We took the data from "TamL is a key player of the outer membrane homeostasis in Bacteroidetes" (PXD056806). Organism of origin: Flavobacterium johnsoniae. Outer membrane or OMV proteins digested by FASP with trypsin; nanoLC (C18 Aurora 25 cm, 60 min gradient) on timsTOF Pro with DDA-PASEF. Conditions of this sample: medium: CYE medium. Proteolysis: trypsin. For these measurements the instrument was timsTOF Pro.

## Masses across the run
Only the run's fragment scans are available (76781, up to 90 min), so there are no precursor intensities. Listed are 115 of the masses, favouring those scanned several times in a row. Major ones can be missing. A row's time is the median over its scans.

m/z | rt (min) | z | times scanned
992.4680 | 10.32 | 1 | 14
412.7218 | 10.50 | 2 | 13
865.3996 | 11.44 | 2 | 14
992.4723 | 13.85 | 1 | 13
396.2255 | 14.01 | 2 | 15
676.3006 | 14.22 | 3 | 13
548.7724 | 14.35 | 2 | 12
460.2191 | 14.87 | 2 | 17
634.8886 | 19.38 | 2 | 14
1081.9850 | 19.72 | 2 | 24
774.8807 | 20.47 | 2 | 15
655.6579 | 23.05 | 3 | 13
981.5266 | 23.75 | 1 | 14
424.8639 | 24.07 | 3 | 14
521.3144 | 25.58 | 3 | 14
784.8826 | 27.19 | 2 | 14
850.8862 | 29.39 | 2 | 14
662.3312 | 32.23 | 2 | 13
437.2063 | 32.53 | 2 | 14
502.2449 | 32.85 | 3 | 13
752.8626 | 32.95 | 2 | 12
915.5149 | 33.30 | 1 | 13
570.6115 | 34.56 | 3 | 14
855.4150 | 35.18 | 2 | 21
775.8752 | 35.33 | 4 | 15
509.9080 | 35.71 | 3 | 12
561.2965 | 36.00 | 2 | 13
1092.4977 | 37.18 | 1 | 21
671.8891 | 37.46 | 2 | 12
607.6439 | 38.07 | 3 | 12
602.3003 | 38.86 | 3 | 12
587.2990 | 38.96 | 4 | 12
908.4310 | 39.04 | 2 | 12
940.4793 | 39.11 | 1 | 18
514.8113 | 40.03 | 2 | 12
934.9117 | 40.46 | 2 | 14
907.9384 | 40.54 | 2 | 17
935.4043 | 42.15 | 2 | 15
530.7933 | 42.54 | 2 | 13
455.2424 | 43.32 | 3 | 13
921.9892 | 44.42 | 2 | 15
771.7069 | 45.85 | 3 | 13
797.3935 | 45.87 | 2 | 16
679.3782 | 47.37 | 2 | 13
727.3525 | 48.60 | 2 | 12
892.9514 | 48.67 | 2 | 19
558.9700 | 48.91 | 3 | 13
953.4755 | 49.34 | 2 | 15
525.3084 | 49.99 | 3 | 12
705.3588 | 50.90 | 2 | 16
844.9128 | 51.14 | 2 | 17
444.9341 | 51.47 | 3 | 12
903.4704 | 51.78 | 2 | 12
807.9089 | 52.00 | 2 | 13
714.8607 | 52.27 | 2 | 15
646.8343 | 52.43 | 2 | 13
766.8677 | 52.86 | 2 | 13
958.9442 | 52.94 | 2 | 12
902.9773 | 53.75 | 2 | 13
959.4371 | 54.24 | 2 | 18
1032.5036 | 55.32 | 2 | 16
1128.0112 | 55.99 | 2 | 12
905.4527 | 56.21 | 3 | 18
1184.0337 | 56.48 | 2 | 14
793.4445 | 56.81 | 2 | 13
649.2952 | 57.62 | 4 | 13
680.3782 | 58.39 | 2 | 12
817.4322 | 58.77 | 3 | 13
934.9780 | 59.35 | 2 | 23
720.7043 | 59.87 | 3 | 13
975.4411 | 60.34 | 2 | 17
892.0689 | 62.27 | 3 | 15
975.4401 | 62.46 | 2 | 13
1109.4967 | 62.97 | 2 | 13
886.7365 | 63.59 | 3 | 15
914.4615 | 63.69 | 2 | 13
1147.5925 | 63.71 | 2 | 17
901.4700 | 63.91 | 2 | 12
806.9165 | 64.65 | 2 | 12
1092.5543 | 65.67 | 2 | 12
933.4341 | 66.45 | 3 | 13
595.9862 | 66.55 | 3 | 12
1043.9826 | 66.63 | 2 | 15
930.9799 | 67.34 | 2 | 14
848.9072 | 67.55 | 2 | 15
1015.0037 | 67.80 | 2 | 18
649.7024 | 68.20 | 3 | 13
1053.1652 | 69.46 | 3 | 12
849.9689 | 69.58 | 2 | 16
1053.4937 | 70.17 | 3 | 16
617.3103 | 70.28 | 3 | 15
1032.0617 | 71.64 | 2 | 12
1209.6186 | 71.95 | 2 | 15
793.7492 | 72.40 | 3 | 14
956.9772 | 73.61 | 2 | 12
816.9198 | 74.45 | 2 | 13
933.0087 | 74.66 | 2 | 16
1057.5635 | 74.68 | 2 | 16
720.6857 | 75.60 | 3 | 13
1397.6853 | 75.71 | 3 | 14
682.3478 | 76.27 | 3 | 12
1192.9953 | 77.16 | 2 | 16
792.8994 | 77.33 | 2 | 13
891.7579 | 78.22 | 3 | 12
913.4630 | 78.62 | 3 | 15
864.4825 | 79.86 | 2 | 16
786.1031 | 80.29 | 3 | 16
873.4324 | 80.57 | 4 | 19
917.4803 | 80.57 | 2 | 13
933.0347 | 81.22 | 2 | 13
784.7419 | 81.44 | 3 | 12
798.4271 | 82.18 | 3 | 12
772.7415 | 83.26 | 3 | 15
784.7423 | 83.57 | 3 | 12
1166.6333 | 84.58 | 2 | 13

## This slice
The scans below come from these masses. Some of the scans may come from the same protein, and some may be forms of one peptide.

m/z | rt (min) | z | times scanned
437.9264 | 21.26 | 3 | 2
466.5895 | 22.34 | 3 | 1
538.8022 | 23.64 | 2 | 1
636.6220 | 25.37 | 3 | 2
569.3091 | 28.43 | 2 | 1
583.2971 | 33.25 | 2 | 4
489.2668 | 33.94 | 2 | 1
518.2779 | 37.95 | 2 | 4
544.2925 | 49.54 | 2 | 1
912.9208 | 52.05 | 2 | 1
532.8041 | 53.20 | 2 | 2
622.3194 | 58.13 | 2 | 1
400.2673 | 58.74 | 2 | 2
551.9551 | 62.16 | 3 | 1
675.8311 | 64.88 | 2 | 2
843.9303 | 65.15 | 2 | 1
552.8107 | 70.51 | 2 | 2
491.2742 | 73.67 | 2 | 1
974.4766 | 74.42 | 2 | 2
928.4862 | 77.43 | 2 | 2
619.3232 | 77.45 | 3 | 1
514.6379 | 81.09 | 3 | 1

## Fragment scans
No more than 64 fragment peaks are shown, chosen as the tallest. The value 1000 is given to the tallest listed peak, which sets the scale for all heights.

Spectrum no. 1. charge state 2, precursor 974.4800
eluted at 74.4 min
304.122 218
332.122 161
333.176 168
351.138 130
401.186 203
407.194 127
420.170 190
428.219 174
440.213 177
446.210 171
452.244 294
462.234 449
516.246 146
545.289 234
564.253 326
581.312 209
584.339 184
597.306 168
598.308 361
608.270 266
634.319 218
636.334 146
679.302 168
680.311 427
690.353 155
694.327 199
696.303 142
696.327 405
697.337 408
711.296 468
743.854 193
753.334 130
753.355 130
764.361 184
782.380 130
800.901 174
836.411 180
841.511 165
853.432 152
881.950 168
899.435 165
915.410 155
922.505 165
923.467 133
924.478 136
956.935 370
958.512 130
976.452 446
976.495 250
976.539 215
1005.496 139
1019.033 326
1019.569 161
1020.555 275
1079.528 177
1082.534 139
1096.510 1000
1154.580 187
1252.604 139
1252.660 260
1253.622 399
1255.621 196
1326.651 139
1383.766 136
Peak identities: y3 +GEK at 333.176 | y10 at 1096.510 | y12 +GV at 1252.604 | y14^2+ +YA at 743.854 | b4 at 462.234 | b6 +YA at 696.327 | b7 +G at 753.355 | b9 +VA at 923.467 | b3-17 at 332.122 | b5-17 at 608.270 | b6-17 at 679.302 | b9 iso1 at 924.478
Peptide call: ANYLYAGVADLYAETGEK (probable)

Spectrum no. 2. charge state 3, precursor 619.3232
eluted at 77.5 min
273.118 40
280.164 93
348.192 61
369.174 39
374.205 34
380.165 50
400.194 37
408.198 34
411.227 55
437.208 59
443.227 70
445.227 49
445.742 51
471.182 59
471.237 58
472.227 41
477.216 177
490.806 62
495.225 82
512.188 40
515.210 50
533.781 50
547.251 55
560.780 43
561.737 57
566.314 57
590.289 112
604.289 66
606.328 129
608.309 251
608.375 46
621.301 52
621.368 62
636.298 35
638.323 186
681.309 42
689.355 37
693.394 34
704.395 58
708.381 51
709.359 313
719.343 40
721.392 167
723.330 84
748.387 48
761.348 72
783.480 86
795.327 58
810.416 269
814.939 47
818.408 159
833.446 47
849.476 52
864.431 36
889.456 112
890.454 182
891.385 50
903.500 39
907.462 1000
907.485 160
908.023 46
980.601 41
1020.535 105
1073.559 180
Peak identities: y5 at 638.323 | y6 +A at 709.359 | y7 +T at 810.416 | y8 +P at 907.462 | y9 +L at 1020.535 | b5 at 636.298 | b6 +S at 723.330 | y5-17 at 621.301 | y8-18 at 889.456 | y8-18^2+ at 445.227 | b7-18 at 818.408 | a5 at 608.309 | int FSI at 348.192 | int PYFS at 495.225 | int PYFSIL at 721.392
Peptide call: EVPYFSILPTATQYAR (probable)

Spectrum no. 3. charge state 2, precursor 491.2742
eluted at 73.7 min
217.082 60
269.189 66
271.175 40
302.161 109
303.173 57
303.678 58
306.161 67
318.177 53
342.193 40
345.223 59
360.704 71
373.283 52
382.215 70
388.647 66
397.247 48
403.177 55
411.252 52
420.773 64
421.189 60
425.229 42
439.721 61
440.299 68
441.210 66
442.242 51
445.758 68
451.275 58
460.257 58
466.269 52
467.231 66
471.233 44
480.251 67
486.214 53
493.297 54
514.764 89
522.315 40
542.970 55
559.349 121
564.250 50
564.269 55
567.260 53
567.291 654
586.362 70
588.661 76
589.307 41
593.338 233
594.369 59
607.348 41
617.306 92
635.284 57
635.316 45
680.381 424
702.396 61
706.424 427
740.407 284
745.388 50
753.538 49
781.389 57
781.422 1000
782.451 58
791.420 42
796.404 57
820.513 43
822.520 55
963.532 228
Peak identities: y3 +WFK at 480.251 | y4 +S at 567.291 | y5 +L at 680.381 | y6 +T at 781.422 | y6-18^2+ at 382.215 | b4-18 at 397.247 | int SWF-18 at 403.177 | int SWF at 421.189
Peptide call: SLTLSWFK (confident)

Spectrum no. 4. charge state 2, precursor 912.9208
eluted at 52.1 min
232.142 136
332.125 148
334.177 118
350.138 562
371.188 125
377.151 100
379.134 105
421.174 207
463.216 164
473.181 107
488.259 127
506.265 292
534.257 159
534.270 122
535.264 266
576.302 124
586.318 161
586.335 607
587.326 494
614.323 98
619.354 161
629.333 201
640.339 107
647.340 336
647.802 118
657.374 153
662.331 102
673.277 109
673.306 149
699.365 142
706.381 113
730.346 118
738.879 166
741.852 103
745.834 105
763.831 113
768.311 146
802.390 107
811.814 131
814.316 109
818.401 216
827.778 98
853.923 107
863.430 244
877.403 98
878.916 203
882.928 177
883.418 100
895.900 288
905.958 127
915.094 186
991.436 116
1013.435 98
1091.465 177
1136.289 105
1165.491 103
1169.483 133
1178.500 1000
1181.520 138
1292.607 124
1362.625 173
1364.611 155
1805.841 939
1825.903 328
Peak identities: y5 at 586.335 | y6 +A at 657.374 | y9 +NC[+57.0215]C[+57.0215] at 1091.465 | y10 +S at 1178.500 | y12 +AL at 1362.625 | b3 +EGY at 350.138 | b4 +I at 463.216 | b5 +A at 534.257 | b6 +L at 647.340 | y6-17 at 640.339 | y12-17^2+ at 673.306 | b3-18 at 332.125 | b6-18 at 629.333 | b9-17 at 991.436 | a5 at 506.265 | int GYI at 334.177
Peptide call: EGYIALSNC[+57.0215]C[+57.0215]APNVTR (probable)

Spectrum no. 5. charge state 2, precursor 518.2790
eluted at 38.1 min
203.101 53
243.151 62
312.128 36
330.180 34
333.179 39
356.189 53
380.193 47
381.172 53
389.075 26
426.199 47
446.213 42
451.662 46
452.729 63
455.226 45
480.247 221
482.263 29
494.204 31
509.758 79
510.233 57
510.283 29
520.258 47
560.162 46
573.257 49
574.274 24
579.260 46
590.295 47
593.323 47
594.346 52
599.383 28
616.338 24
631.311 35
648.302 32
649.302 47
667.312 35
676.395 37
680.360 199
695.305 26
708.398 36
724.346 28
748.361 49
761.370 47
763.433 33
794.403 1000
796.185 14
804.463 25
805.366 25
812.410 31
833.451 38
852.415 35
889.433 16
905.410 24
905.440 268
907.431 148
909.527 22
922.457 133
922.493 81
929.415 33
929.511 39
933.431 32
Peak identities: y3 +GEK at 333.179 | y4 +F at 480.247 | y5 +L at 593.323 | y6 +S at 680.360 | y7 +N at 794.403 | y8 +Q at 922.457 | b3 +IQN at 356.189 | b8 at 889.433 | y8-17 at 905.440 | y8-18^2+ at 452.729 | b4-17 at 426.199 | p-17^2+ at 509.758
Peptide call: IQNSLFGEK (confident)

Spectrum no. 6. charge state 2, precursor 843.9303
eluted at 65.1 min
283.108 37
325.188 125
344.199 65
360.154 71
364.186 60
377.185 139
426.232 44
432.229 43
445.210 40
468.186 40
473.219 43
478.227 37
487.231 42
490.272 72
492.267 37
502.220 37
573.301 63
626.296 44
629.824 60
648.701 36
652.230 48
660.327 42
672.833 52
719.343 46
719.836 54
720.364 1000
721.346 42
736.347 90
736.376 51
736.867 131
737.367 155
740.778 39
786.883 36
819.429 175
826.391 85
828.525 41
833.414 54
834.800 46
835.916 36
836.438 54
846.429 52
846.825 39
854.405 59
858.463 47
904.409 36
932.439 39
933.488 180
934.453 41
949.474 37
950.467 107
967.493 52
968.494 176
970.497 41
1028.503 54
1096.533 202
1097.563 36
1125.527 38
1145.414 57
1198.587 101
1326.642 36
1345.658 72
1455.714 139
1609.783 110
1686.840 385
Peak identities: y6 at 720.364 | y7 +V at 819.429 | y8 +N at 933.488 | y9 +Y at 1096.533 | y11^2+ +FT at 672.833 | y12^2+ +Q at 736.867 | b4 at 490.272 | b8 at 967.493 | y3-18 at 344.199 | y11-18 at 1326.642 | y12-17 at 1455.714 | b3-18 at 325.188 | b5-18 at 573.301 | b6-18 at 736.376 | b8-18 at 949.474 | b8-17 at 950.467 | int TQF at 377.185 | int PNFN at 473.219 | y12^2+ iso1 at 737.367
Peptide call: ITQFTYNVPNFNTK (confident)

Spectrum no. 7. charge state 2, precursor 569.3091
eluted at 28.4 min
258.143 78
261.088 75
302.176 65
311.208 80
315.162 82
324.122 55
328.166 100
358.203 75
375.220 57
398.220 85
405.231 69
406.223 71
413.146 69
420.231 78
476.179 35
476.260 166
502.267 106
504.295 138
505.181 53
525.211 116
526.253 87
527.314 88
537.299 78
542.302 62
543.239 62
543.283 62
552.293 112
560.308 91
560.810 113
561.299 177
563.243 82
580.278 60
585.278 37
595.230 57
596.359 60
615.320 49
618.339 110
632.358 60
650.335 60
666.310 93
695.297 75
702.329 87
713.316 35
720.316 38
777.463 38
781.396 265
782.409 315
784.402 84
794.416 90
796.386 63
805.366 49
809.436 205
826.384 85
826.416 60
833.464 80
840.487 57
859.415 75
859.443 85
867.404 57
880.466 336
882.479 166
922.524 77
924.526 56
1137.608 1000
Peak identities: y3 +VMR at 405.231 | y4 +V at 504.295 | y5 +N at 618.339 | y6 +Y at 781.396 | y7 +V at 880.466 | b2 +EK at 258.143 | b4-18 at 502.267 | p-18^2+ at 560.308 | p at 1137.608 | p-18^2+ iso1 at 560.810
Peptide call: EKVYNVVMR (confident)

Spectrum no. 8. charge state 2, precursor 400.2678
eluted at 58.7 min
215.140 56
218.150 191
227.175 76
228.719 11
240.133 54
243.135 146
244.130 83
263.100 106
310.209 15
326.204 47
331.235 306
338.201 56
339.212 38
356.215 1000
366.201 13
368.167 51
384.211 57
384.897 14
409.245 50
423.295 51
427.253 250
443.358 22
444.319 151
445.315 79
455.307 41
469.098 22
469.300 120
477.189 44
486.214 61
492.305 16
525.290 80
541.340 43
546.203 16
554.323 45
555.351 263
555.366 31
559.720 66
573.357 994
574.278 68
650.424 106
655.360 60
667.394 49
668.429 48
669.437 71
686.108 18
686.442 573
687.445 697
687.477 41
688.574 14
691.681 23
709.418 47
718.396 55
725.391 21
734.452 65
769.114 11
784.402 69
Peak identities: y2 +AK at 218.150 | y3 +I at 331.235 | y4 +L at 444.319 | y5 +E at 573.357 | y6 +L at 686.442 | b2 +IL at 227.175 | b3 +E at 356.215 | b4 +L at 469.300 | y5-18 at 555.351 | y6-18 at 668.429 | b3-18 at 338.201 | int LE-28 at 215.140 | int LE at 243.135 | int ELIA at 427.253
Peptide call: ILELIAK (likely); ILELLAK (unlikely)
I/L variants: identical fragment masses.

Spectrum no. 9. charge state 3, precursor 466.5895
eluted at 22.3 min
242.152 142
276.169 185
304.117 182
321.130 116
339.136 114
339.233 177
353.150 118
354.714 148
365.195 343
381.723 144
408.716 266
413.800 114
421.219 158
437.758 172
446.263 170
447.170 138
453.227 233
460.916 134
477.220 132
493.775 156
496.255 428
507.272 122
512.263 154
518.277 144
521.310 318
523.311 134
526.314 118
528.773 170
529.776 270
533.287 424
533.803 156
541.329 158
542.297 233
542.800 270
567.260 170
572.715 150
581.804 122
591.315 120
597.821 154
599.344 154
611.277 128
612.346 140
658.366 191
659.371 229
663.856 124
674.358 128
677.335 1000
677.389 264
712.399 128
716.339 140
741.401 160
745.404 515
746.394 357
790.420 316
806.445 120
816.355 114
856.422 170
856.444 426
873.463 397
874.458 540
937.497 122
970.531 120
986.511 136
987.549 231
Peak identities: y4 at 521.310 | y5 +H at 658.366 | y6 +S at 745.404 | y7 +Q at 873.463 | y8^2+ +I at 493.775 | y9^2+ +P at 542.297 | y11^2+ +DK at 663.856 | b9^2+ at 496.255 | y7-17 at 856.422 | y9-18^2+ at 533.287 | p-17^3+ at 460.916 | int HNL at 365.195 | int HNLF at 512.263 | int PIQSHN at 677.335 | y9^2+ iso1 at 542.800
Peptide call: ADKPIQSHNLFK (confident)

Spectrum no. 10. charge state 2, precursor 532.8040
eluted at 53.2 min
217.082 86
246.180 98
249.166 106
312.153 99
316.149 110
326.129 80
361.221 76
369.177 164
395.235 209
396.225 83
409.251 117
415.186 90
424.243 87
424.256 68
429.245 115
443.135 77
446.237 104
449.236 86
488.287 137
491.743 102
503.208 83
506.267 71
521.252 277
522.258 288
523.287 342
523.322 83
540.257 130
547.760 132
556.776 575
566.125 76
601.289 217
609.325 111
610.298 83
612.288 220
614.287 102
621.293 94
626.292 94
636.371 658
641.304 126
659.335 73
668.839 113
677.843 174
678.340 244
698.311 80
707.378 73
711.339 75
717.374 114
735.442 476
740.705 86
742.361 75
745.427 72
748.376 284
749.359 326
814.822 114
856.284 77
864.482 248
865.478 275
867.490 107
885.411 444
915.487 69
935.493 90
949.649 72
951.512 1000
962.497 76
Peak identities: y4 at 523.287 | y5 +I at 636.371 | y6 +V at 735.442 | y7 +E at 864.482 | y8 +S at 951.512 | b3-18 at 312.153 | int SEV at 316.149 | int VIQF at 488.287 | y7 iso1 at 865.478
Peptide call: LSEVIQFTK (confident)

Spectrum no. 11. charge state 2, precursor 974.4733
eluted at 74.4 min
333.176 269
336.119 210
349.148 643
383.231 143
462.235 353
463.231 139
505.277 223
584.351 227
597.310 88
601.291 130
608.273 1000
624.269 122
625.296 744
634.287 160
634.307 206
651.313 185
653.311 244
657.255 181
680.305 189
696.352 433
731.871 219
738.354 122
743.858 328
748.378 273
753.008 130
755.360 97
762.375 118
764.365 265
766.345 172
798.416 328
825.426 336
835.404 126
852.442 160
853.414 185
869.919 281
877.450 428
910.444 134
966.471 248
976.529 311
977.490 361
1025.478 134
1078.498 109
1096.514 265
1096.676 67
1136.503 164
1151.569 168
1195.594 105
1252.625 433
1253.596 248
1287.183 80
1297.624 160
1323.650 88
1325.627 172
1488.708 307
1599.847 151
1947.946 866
Same precursor as scan 1 and at about the same time. Recurring here: that scan's b4, y3, y10, y12 and y14^2+.
Peak identities: y3 +GEK at 333.176 | y6 +AET at 634.307 | y8 +LY at 910.444 | y9 +D at 1025.478 | y10 +A at 1096.514 | y11 +V at 1195.594 | y12 +G at 1252.625 | y13 +A at 1323.650 | y14^2+ +Y at 743.858 | b3 +ANY at 349.148 | b4 +L at 462.235 | b5 +Y at 625.296 | b11 at 1151.569 | y10-18 at 1078.498 | y13-18^2+ at 653.311 | b5-17 at 608.273 | b8-17 at 835.404 | b12-17 at 1297.624
Peptide call: ANYLYAGVADLYAETGEK (confident)

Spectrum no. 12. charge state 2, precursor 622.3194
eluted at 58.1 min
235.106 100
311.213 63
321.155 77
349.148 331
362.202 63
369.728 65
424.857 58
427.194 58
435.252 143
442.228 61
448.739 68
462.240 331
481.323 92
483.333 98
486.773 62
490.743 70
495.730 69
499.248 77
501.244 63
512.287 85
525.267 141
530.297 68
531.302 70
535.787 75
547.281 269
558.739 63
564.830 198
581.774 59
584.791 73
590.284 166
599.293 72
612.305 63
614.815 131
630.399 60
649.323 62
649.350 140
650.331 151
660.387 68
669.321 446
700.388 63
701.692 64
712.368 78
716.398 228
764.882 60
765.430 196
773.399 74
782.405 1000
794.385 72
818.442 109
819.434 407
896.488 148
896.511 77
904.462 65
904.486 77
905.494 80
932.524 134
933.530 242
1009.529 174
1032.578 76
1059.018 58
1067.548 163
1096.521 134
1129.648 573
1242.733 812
Peak identities: y4 at 362.202 | y5 +Y at 525.267 | y6 +S at 612.305 | y7 +G at 669.321 | y8 +I at 782.405 | y10 +NI at 1009.529 | b2 +SF at 235.106 | b3 +N at 349.148 | b4 +I at 462.240 | a3 at 321.155
Peptide call: SFNIIGSYGTGK (confident)

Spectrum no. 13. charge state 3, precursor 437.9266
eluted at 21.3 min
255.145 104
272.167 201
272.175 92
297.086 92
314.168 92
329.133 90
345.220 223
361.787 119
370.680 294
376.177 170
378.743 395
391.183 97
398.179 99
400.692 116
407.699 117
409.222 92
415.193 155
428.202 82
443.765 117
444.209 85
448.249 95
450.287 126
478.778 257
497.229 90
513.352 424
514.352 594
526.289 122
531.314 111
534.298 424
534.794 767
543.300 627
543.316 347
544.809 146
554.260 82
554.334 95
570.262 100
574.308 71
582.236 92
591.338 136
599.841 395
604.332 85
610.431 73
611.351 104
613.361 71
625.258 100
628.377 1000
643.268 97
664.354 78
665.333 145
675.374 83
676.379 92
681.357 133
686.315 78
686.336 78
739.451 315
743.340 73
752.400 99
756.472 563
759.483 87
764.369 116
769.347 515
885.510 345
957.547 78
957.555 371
Peak identities: y2 +PR at 272.175 | y4 +KL at 513.352 | y5 +D at 628.377 | y6 +K at 756.472 | y6^2+ at 378.743 | y7 +E at 885.510 | y8^2+ +A at 478.778 | y9^2+ +E at 543.300 | y10^2+ +I at 599.841 | y2-17 at 255.145 | y5-17 at 611.351 | y6-17 at 739.451 | y9-18^2+ at 534.298 | y9-17^2+ at 534.794 | y10-17^2+ at 591.338 | int AEKD at 444.209
Peptide call: LIEAEKDKLPR (confident)

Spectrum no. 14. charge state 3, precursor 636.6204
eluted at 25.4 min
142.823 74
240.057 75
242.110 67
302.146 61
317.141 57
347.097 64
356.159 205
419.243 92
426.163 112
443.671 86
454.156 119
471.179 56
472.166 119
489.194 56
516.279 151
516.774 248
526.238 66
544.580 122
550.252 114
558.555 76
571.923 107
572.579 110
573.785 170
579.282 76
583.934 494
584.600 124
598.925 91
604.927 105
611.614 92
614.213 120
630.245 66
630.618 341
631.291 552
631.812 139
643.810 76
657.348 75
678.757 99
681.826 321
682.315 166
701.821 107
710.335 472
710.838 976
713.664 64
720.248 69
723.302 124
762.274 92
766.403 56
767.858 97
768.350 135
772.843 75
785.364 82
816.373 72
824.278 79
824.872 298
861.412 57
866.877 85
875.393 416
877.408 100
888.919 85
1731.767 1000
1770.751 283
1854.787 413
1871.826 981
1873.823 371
Peak identities: y3 +PFR at 419.243 | y8^2+ at 516.279 | y9^2+ +D at 573.785 | y10^2+ +D at 631.291 | y11^2+ +T at 681.826 | y12^2+ +G at 710.335 | y13^2+ +D at 767.858 | y14^2+ +N at 824.872 | y14^3+ at 550.252 | y15^2+ +T at 875.393 | y15^3+ at 583.934 | b5 at 489.194 | y12-17^2+ at 701.821 | y15-18 at 1731.767 | y15-17^2+ at 866.877 | b3-18 at 242.110 | b4-18 at 356.159 | b5-18 at 471.179 | b5-17 at 472.166 | b7-17 at 630.245 | p-18^3+ at 630.618
Peptide call: GTTNDGTDDNQDRVPFR (confident)

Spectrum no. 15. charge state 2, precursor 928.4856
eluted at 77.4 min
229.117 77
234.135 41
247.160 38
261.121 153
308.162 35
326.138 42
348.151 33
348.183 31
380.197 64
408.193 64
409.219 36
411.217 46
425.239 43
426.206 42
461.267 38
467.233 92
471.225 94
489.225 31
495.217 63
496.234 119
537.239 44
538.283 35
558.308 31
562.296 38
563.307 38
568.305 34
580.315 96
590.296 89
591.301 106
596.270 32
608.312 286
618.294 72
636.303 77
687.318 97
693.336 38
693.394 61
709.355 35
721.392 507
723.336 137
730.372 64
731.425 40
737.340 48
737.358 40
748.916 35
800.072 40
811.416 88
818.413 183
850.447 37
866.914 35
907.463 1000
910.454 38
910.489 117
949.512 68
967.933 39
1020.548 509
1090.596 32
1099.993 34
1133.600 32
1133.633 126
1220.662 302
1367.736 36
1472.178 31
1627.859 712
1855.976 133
The same neutral mass as scan 2, in a different charge state and at about the same time. The peaks in common include scan 2's b5, b6, y6, y8 and y9.
Peak identities: y3 +YAR at 409.219 | y6 +ATQ at 709.355 | y8 +PT at 907.463 | y9 +L at 1020.548 | y10 +I at 1133.633 | y11 +S at 1220.662 | y12 +F at 1367.736 | y14 +PY at 1627.859 | b2 +EV at 229.117 | b5 +PYF at 636.303 | b6 +S at 723.336 | b8 +IL at 949.512 | y10-18^2+ at 558.308 | b3-18 at 308.162 | b4-18 at 471.225 | b5-18 at 618.294 | b7-18 at 818.413 | a5 at 608.312 | int PY at 261.121 | int PYF at 408.193 | int PYFSIL at 721.392
Peptide call: EVPYFSILPTATQYAR (confident)

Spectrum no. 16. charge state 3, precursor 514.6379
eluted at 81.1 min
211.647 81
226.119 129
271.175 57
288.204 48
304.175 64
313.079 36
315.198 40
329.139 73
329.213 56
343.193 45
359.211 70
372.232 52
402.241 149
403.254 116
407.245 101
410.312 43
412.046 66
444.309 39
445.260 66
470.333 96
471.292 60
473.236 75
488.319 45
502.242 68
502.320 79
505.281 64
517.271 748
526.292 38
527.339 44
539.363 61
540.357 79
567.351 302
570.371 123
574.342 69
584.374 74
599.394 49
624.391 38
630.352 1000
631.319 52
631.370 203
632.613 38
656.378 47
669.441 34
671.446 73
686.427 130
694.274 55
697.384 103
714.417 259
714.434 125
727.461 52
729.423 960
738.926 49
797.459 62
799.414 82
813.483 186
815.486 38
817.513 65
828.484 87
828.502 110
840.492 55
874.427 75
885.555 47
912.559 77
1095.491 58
Peak identities: y2 +LR at 288.204 | y3 +N at 402.241 | y4 +D at 517.271 | y5 +I at 630.352 | y6 +V at 729.423 | y7 +V at 828.502 | b5 at 567.351 | b6 +F at 714.417 | b7 +V at 813.483 | b7^2+ at 407.245 | b8 +V at 912.559 | y2-17 at 271.175 | b2-18 at 226.119 | b6-17 at 697.384 | int PILF at 471.292
Peptide call: DKPILFVVIDNLR (confident)

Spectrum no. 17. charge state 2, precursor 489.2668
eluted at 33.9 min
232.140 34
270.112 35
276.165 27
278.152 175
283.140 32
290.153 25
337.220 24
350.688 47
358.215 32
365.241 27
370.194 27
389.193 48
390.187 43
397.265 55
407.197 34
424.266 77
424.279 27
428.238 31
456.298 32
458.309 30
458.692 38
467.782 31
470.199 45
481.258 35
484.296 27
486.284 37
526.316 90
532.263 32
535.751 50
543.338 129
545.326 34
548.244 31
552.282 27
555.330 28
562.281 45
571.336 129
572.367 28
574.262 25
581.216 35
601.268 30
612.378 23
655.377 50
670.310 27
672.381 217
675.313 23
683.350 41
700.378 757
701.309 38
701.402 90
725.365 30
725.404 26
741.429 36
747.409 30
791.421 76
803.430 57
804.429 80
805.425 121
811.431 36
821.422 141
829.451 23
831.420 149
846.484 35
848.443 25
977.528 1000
Peak identities: y2 +MK at 278.152 | y3 +E at 407.197 | y7 at 821.422 | b4 at 424.266 | b5 +F at 571.336 | b6 +E at 700.378 | b6^2+ at 350.688 | b7 +M at 831.420 | b6-17 at 683.350 | a5 at 543.338 | a6 at 672.381 | p at 977.528 | int PGIFEM at 675.313
Peptide call: RPGIFEMK (confident)

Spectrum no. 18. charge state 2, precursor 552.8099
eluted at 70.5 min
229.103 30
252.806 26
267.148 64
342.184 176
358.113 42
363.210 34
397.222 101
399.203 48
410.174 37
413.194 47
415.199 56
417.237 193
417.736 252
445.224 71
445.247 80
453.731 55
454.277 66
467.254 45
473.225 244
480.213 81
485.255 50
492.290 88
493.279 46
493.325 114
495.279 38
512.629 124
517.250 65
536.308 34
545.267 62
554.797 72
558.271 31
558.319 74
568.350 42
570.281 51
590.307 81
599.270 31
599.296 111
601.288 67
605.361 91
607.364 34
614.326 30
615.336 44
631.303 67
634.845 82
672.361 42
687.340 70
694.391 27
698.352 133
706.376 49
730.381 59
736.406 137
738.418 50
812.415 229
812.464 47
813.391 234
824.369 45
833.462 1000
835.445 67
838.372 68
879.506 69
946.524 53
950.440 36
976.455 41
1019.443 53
Peak identities: y4 at 492.290 | y5 +I at 605.361 | y6 +M at 736.406 | y7 +P at 833.462 | y7^2+ at 417.237 | int IPM at 342.184 | int PMIM at 473.225
Peptide call: SAIPMIMITK (probable)

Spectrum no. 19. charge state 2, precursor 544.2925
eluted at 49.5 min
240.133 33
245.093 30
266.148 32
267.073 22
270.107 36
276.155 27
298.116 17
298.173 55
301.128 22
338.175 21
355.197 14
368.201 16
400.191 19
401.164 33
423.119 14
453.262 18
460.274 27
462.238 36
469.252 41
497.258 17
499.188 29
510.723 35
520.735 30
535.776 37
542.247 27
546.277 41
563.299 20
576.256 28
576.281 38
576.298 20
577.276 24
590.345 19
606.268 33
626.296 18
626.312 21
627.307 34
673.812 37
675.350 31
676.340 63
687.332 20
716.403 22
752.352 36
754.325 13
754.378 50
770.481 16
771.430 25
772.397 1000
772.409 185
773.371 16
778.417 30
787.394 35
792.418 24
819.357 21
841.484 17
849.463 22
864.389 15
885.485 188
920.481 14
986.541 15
Peak identities: y2 +EK at 276.155 | y3 +W at 462.238 | y4 +N at 576.281 | y5 +V at 675.350 | y5^2+ at 338.175 | y6 +P at 772.397 | y7 +I at 885.485 | y8 +T at 986.541 | y6-18 at 754.378 | b3-18 at 298.173 | p-17^2+ at 535.776 | int NW at 301.128 | int PVNWE at 626.296
Peptide call: TTIPVNWEK (confident)

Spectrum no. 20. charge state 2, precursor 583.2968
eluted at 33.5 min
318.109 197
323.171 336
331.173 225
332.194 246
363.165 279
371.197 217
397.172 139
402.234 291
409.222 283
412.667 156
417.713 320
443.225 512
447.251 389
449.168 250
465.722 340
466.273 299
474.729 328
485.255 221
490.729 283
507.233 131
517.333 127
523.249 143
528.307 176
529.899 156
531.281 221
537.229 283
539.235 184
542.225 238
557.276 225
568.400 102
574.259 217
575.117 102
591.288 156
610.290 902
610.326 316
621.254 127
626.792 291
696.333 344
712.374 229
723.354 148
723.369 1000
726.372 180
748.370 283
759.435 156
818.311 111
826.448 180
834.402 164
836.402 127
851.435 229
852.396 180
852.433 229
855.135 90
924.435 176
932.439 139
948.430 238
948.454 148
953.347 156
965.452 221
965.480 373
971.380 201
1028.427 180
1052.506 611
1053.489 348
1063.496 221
Peak identities: y4 at 523.249 | y5 +S at 610.290 | y6 +I at 723.369 | y7 +Q at 851.435 | y8 +N at 965.480 | y9 +S at 1052.506 | b4 at 443.225 | y7-17 at 834.402 | y7-17^2+ at 417.713 | y8-17 at 948.430 | y8-17^2+ at 474.729 | y7 iso1 at 852.433
Peptide call: ISNQISNDFK (confident)

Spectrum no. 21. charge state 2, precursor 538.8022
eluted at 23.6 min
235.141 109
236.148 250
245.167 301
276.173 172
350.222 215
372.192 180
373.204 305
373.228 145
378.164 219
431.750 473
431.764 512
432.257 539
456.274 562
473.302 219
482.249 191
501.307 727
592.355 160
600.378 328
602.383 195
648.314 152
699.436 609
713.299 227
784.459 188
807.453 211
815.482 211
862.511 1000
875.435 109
Peak identities: y3 +EPK at 373.204 | y4 +K at 501.307 | y5 +V at 600.378 | y6 +V at 699.436 | y6^2+ at 350.222 | y7 +Y at 862.511 | y7^2+ at 431.750 | b3 +DVY at 378.164
Peptide call: DVYVVKEPK (confident)

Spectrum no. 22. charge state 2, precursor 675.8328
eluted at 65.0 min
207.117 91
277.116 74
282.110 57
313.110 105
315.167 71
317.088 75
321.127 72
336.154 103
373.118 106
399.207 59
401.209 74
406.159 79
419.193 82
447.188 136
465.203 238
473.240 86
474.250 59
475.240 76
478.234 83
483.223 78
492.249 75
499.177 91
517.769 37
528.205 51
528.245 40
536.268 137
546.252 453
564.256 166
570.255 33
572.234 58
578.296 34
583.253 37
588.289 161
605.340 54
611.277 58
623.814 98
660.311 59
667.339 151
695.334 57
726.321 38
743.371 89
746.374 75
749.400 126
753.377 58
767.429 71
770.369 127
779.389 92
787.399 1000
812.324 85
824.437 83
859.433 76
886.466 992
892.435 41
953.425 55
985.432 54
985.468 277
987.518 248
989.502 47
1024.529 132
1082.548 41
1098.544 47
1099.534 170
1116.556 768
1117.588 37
Peak identities: y3 +YYK at 473.240 | y6 +ISN at 787.399 | y7 +V at 886.466 | y8 +T at 987.518 | y9 +E at 1116.556 | b4 at 465.203 | y4-17 at 570.255 | y6-17 at 770.369 | y9-18 at 1098.544 | y9-17 at 1099.534 | b4-18 at 447.188 | b5-18 at 546.252 | b7-18 at 746.374 | a3 at 336.154 | int FE at 277.116 | int ISN at 315.167 | int SNYY at 528.205
Peptide call: SFETVISNYYK (confident)

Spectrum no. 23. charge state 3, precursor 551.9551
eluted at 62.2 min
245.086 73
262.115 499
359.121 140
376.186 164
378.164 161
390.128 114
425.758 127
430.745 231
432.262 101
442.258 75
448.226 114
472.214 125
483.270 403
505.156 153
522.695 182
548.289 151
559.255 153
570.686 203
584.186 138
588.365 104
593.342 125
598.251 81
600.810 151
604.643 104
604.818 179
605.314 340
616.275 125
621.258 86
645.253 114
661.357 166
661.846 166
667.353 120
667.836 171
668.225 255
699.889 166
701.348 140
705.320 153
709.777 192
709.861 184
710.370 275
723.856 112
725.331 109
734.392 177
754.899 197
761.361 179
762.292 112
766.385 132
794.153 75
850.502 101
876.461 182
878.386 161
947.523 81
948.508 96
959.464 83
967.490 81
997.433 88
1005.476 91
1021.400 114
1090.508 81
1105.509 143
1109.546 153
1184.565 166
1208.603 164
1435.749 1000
Peak identities: y5 at 588.365 | y7 +YV at 850.502 | y7^2+ at 425.758 | y8^2+ +D at 483.270 | y10 +NE at 1208.603 | y10^2+ at 604.818 | y11^2+ +I at 661.357 | y12 +N at 1435.749 | y4-18 at 442.258 | y8-18 at 947.523 | y8-17 at 948.508 | b12-18^2+ at 709.861 | int NED at 359.121
Peptide call: AFNINEDYVKEIAK (probable)

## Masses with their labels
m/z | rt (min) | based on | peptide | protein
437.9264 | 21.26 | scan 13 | LIEAEKDKLPR | ATP-dependent RNA helicase RhlE (A0A1M5P2R2)
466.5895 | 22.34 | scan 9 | ADKPIQSHNLFK | Response regulator receiver domain-containing protein (A0A1M5SPD1)
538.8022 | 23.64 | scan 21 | DVYVVKEPK | Response regulator receiver domain-containing protein (A0A1M5SPD1)
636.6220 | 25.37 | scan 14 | GTTNDGTDDNQDRVPFR | ATP-binding protein (A5FCF9)
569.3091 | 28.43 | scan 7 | EKVYNVVMR | Polysaccharide export protein (A5FN31)
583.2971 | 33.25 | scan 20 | ISNQISNDFK | ATP-binding protein (A5FFI7)
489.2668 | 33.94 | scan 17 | RPGIFEMK | Polysaccharide export protein (A5FN31)
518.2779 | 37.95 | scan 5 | IQNSLFGEK | ATP-binding protein (A5FFI7)
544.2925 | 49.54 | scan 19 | TTIPVNWEK | Polysaccharide export protein (A5FN31)
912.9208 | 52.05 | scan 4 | EGYIALSNC[+57.0215]C[+57.0215]APNVTR | ATP-binding protein (A5FCF9)
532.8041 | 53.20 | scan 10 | LSEVIQFTK | Glycosidase (A0A1J7BU22)
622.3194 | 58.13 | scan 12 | SFNIIGSYGTGK | ATP-binding protein (A5FFI7)
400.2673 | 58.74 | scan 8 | ILELIAK (uncertain) | ATP-binding protein (A5FFI7), if the peptide is right
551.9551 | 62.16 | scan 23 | AFNINEDYVKEIAK | ATP-binding protein (A5FFI7)
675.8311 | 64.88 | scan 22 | SFETVISNYYK | Response regulator receiver domain-containing protein (A0A1M5SPD1)
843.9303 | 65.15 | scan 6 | ITQFTYNVPNFNTK | ATP-dependent RNA helicase RhlE (A0A1M5P2R2)
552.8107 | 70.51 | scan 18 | SAIPMIMITK | Response regulator receiver domain-containing protein (A0A1M5SPD1)
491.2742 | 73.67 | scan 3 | SLTLSWFK | Response regulator receiver domain-containing protein (A0A1M5SPD1)
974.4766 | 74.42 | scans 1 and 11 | ANYLYAGVADLYAETGEK | ATP-binding protein (A5FCF9)
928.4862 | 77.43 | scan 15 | EVPYFSILPTATQYAR | Response regulator receiver domain-containing protein (A0A1M5SPD1)
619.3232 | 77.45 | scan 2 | EVPYFSILPTATQYAR | Response regulator receiver domain-containing protein (A0A1M5SPD1)
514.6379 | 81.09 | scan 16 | DKPILFVVIDNLR | Response regulator receiver domain-containing protein (A0A1M5SPD1)

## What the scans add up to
- Scans 1, 4, 11 and 14: 3 peptides of ATP-binding protein (Fjoh_4097, A5FCF9). These scans cover residues 248-264, 276-293 and 426-441 of its 672 residues.
- Scans 2, 3, 9, 15, 16, 18, 21 and 22: 7 peptides of Response regulator receiver domain-containing protein (SAMN05444388_11078, A0A1M5SPD1). These scans cover residues 74-83, 206-217, 228-240, 246-256, 260-275, 384-391 and 450-458 of its 517 residues.
- Scans 5, 12, 20 and 23: 4 peptides of ATP-binding protein (Fjoh_3012, A5FFI7). These scans cover residues 30-39, 44-55, 250-263 and 575-583 of its 1071 residues. Scan 8 may belong here too.
- Scans 6 and 13: 2 peptides of ATP-dependent RNA helicase RhlE (SAMN05444388_105196, A0A1M5P2R2). These scans cover residues 216-229 and 382-392 of its 450 residues.
- Scans 7, 17 and 19: 3 peptides of Polysaccharide export protein (Fjoh_0353, A5FN31). These scans cover residues 328-335, 610-618 and 690-698 of its 830 residues.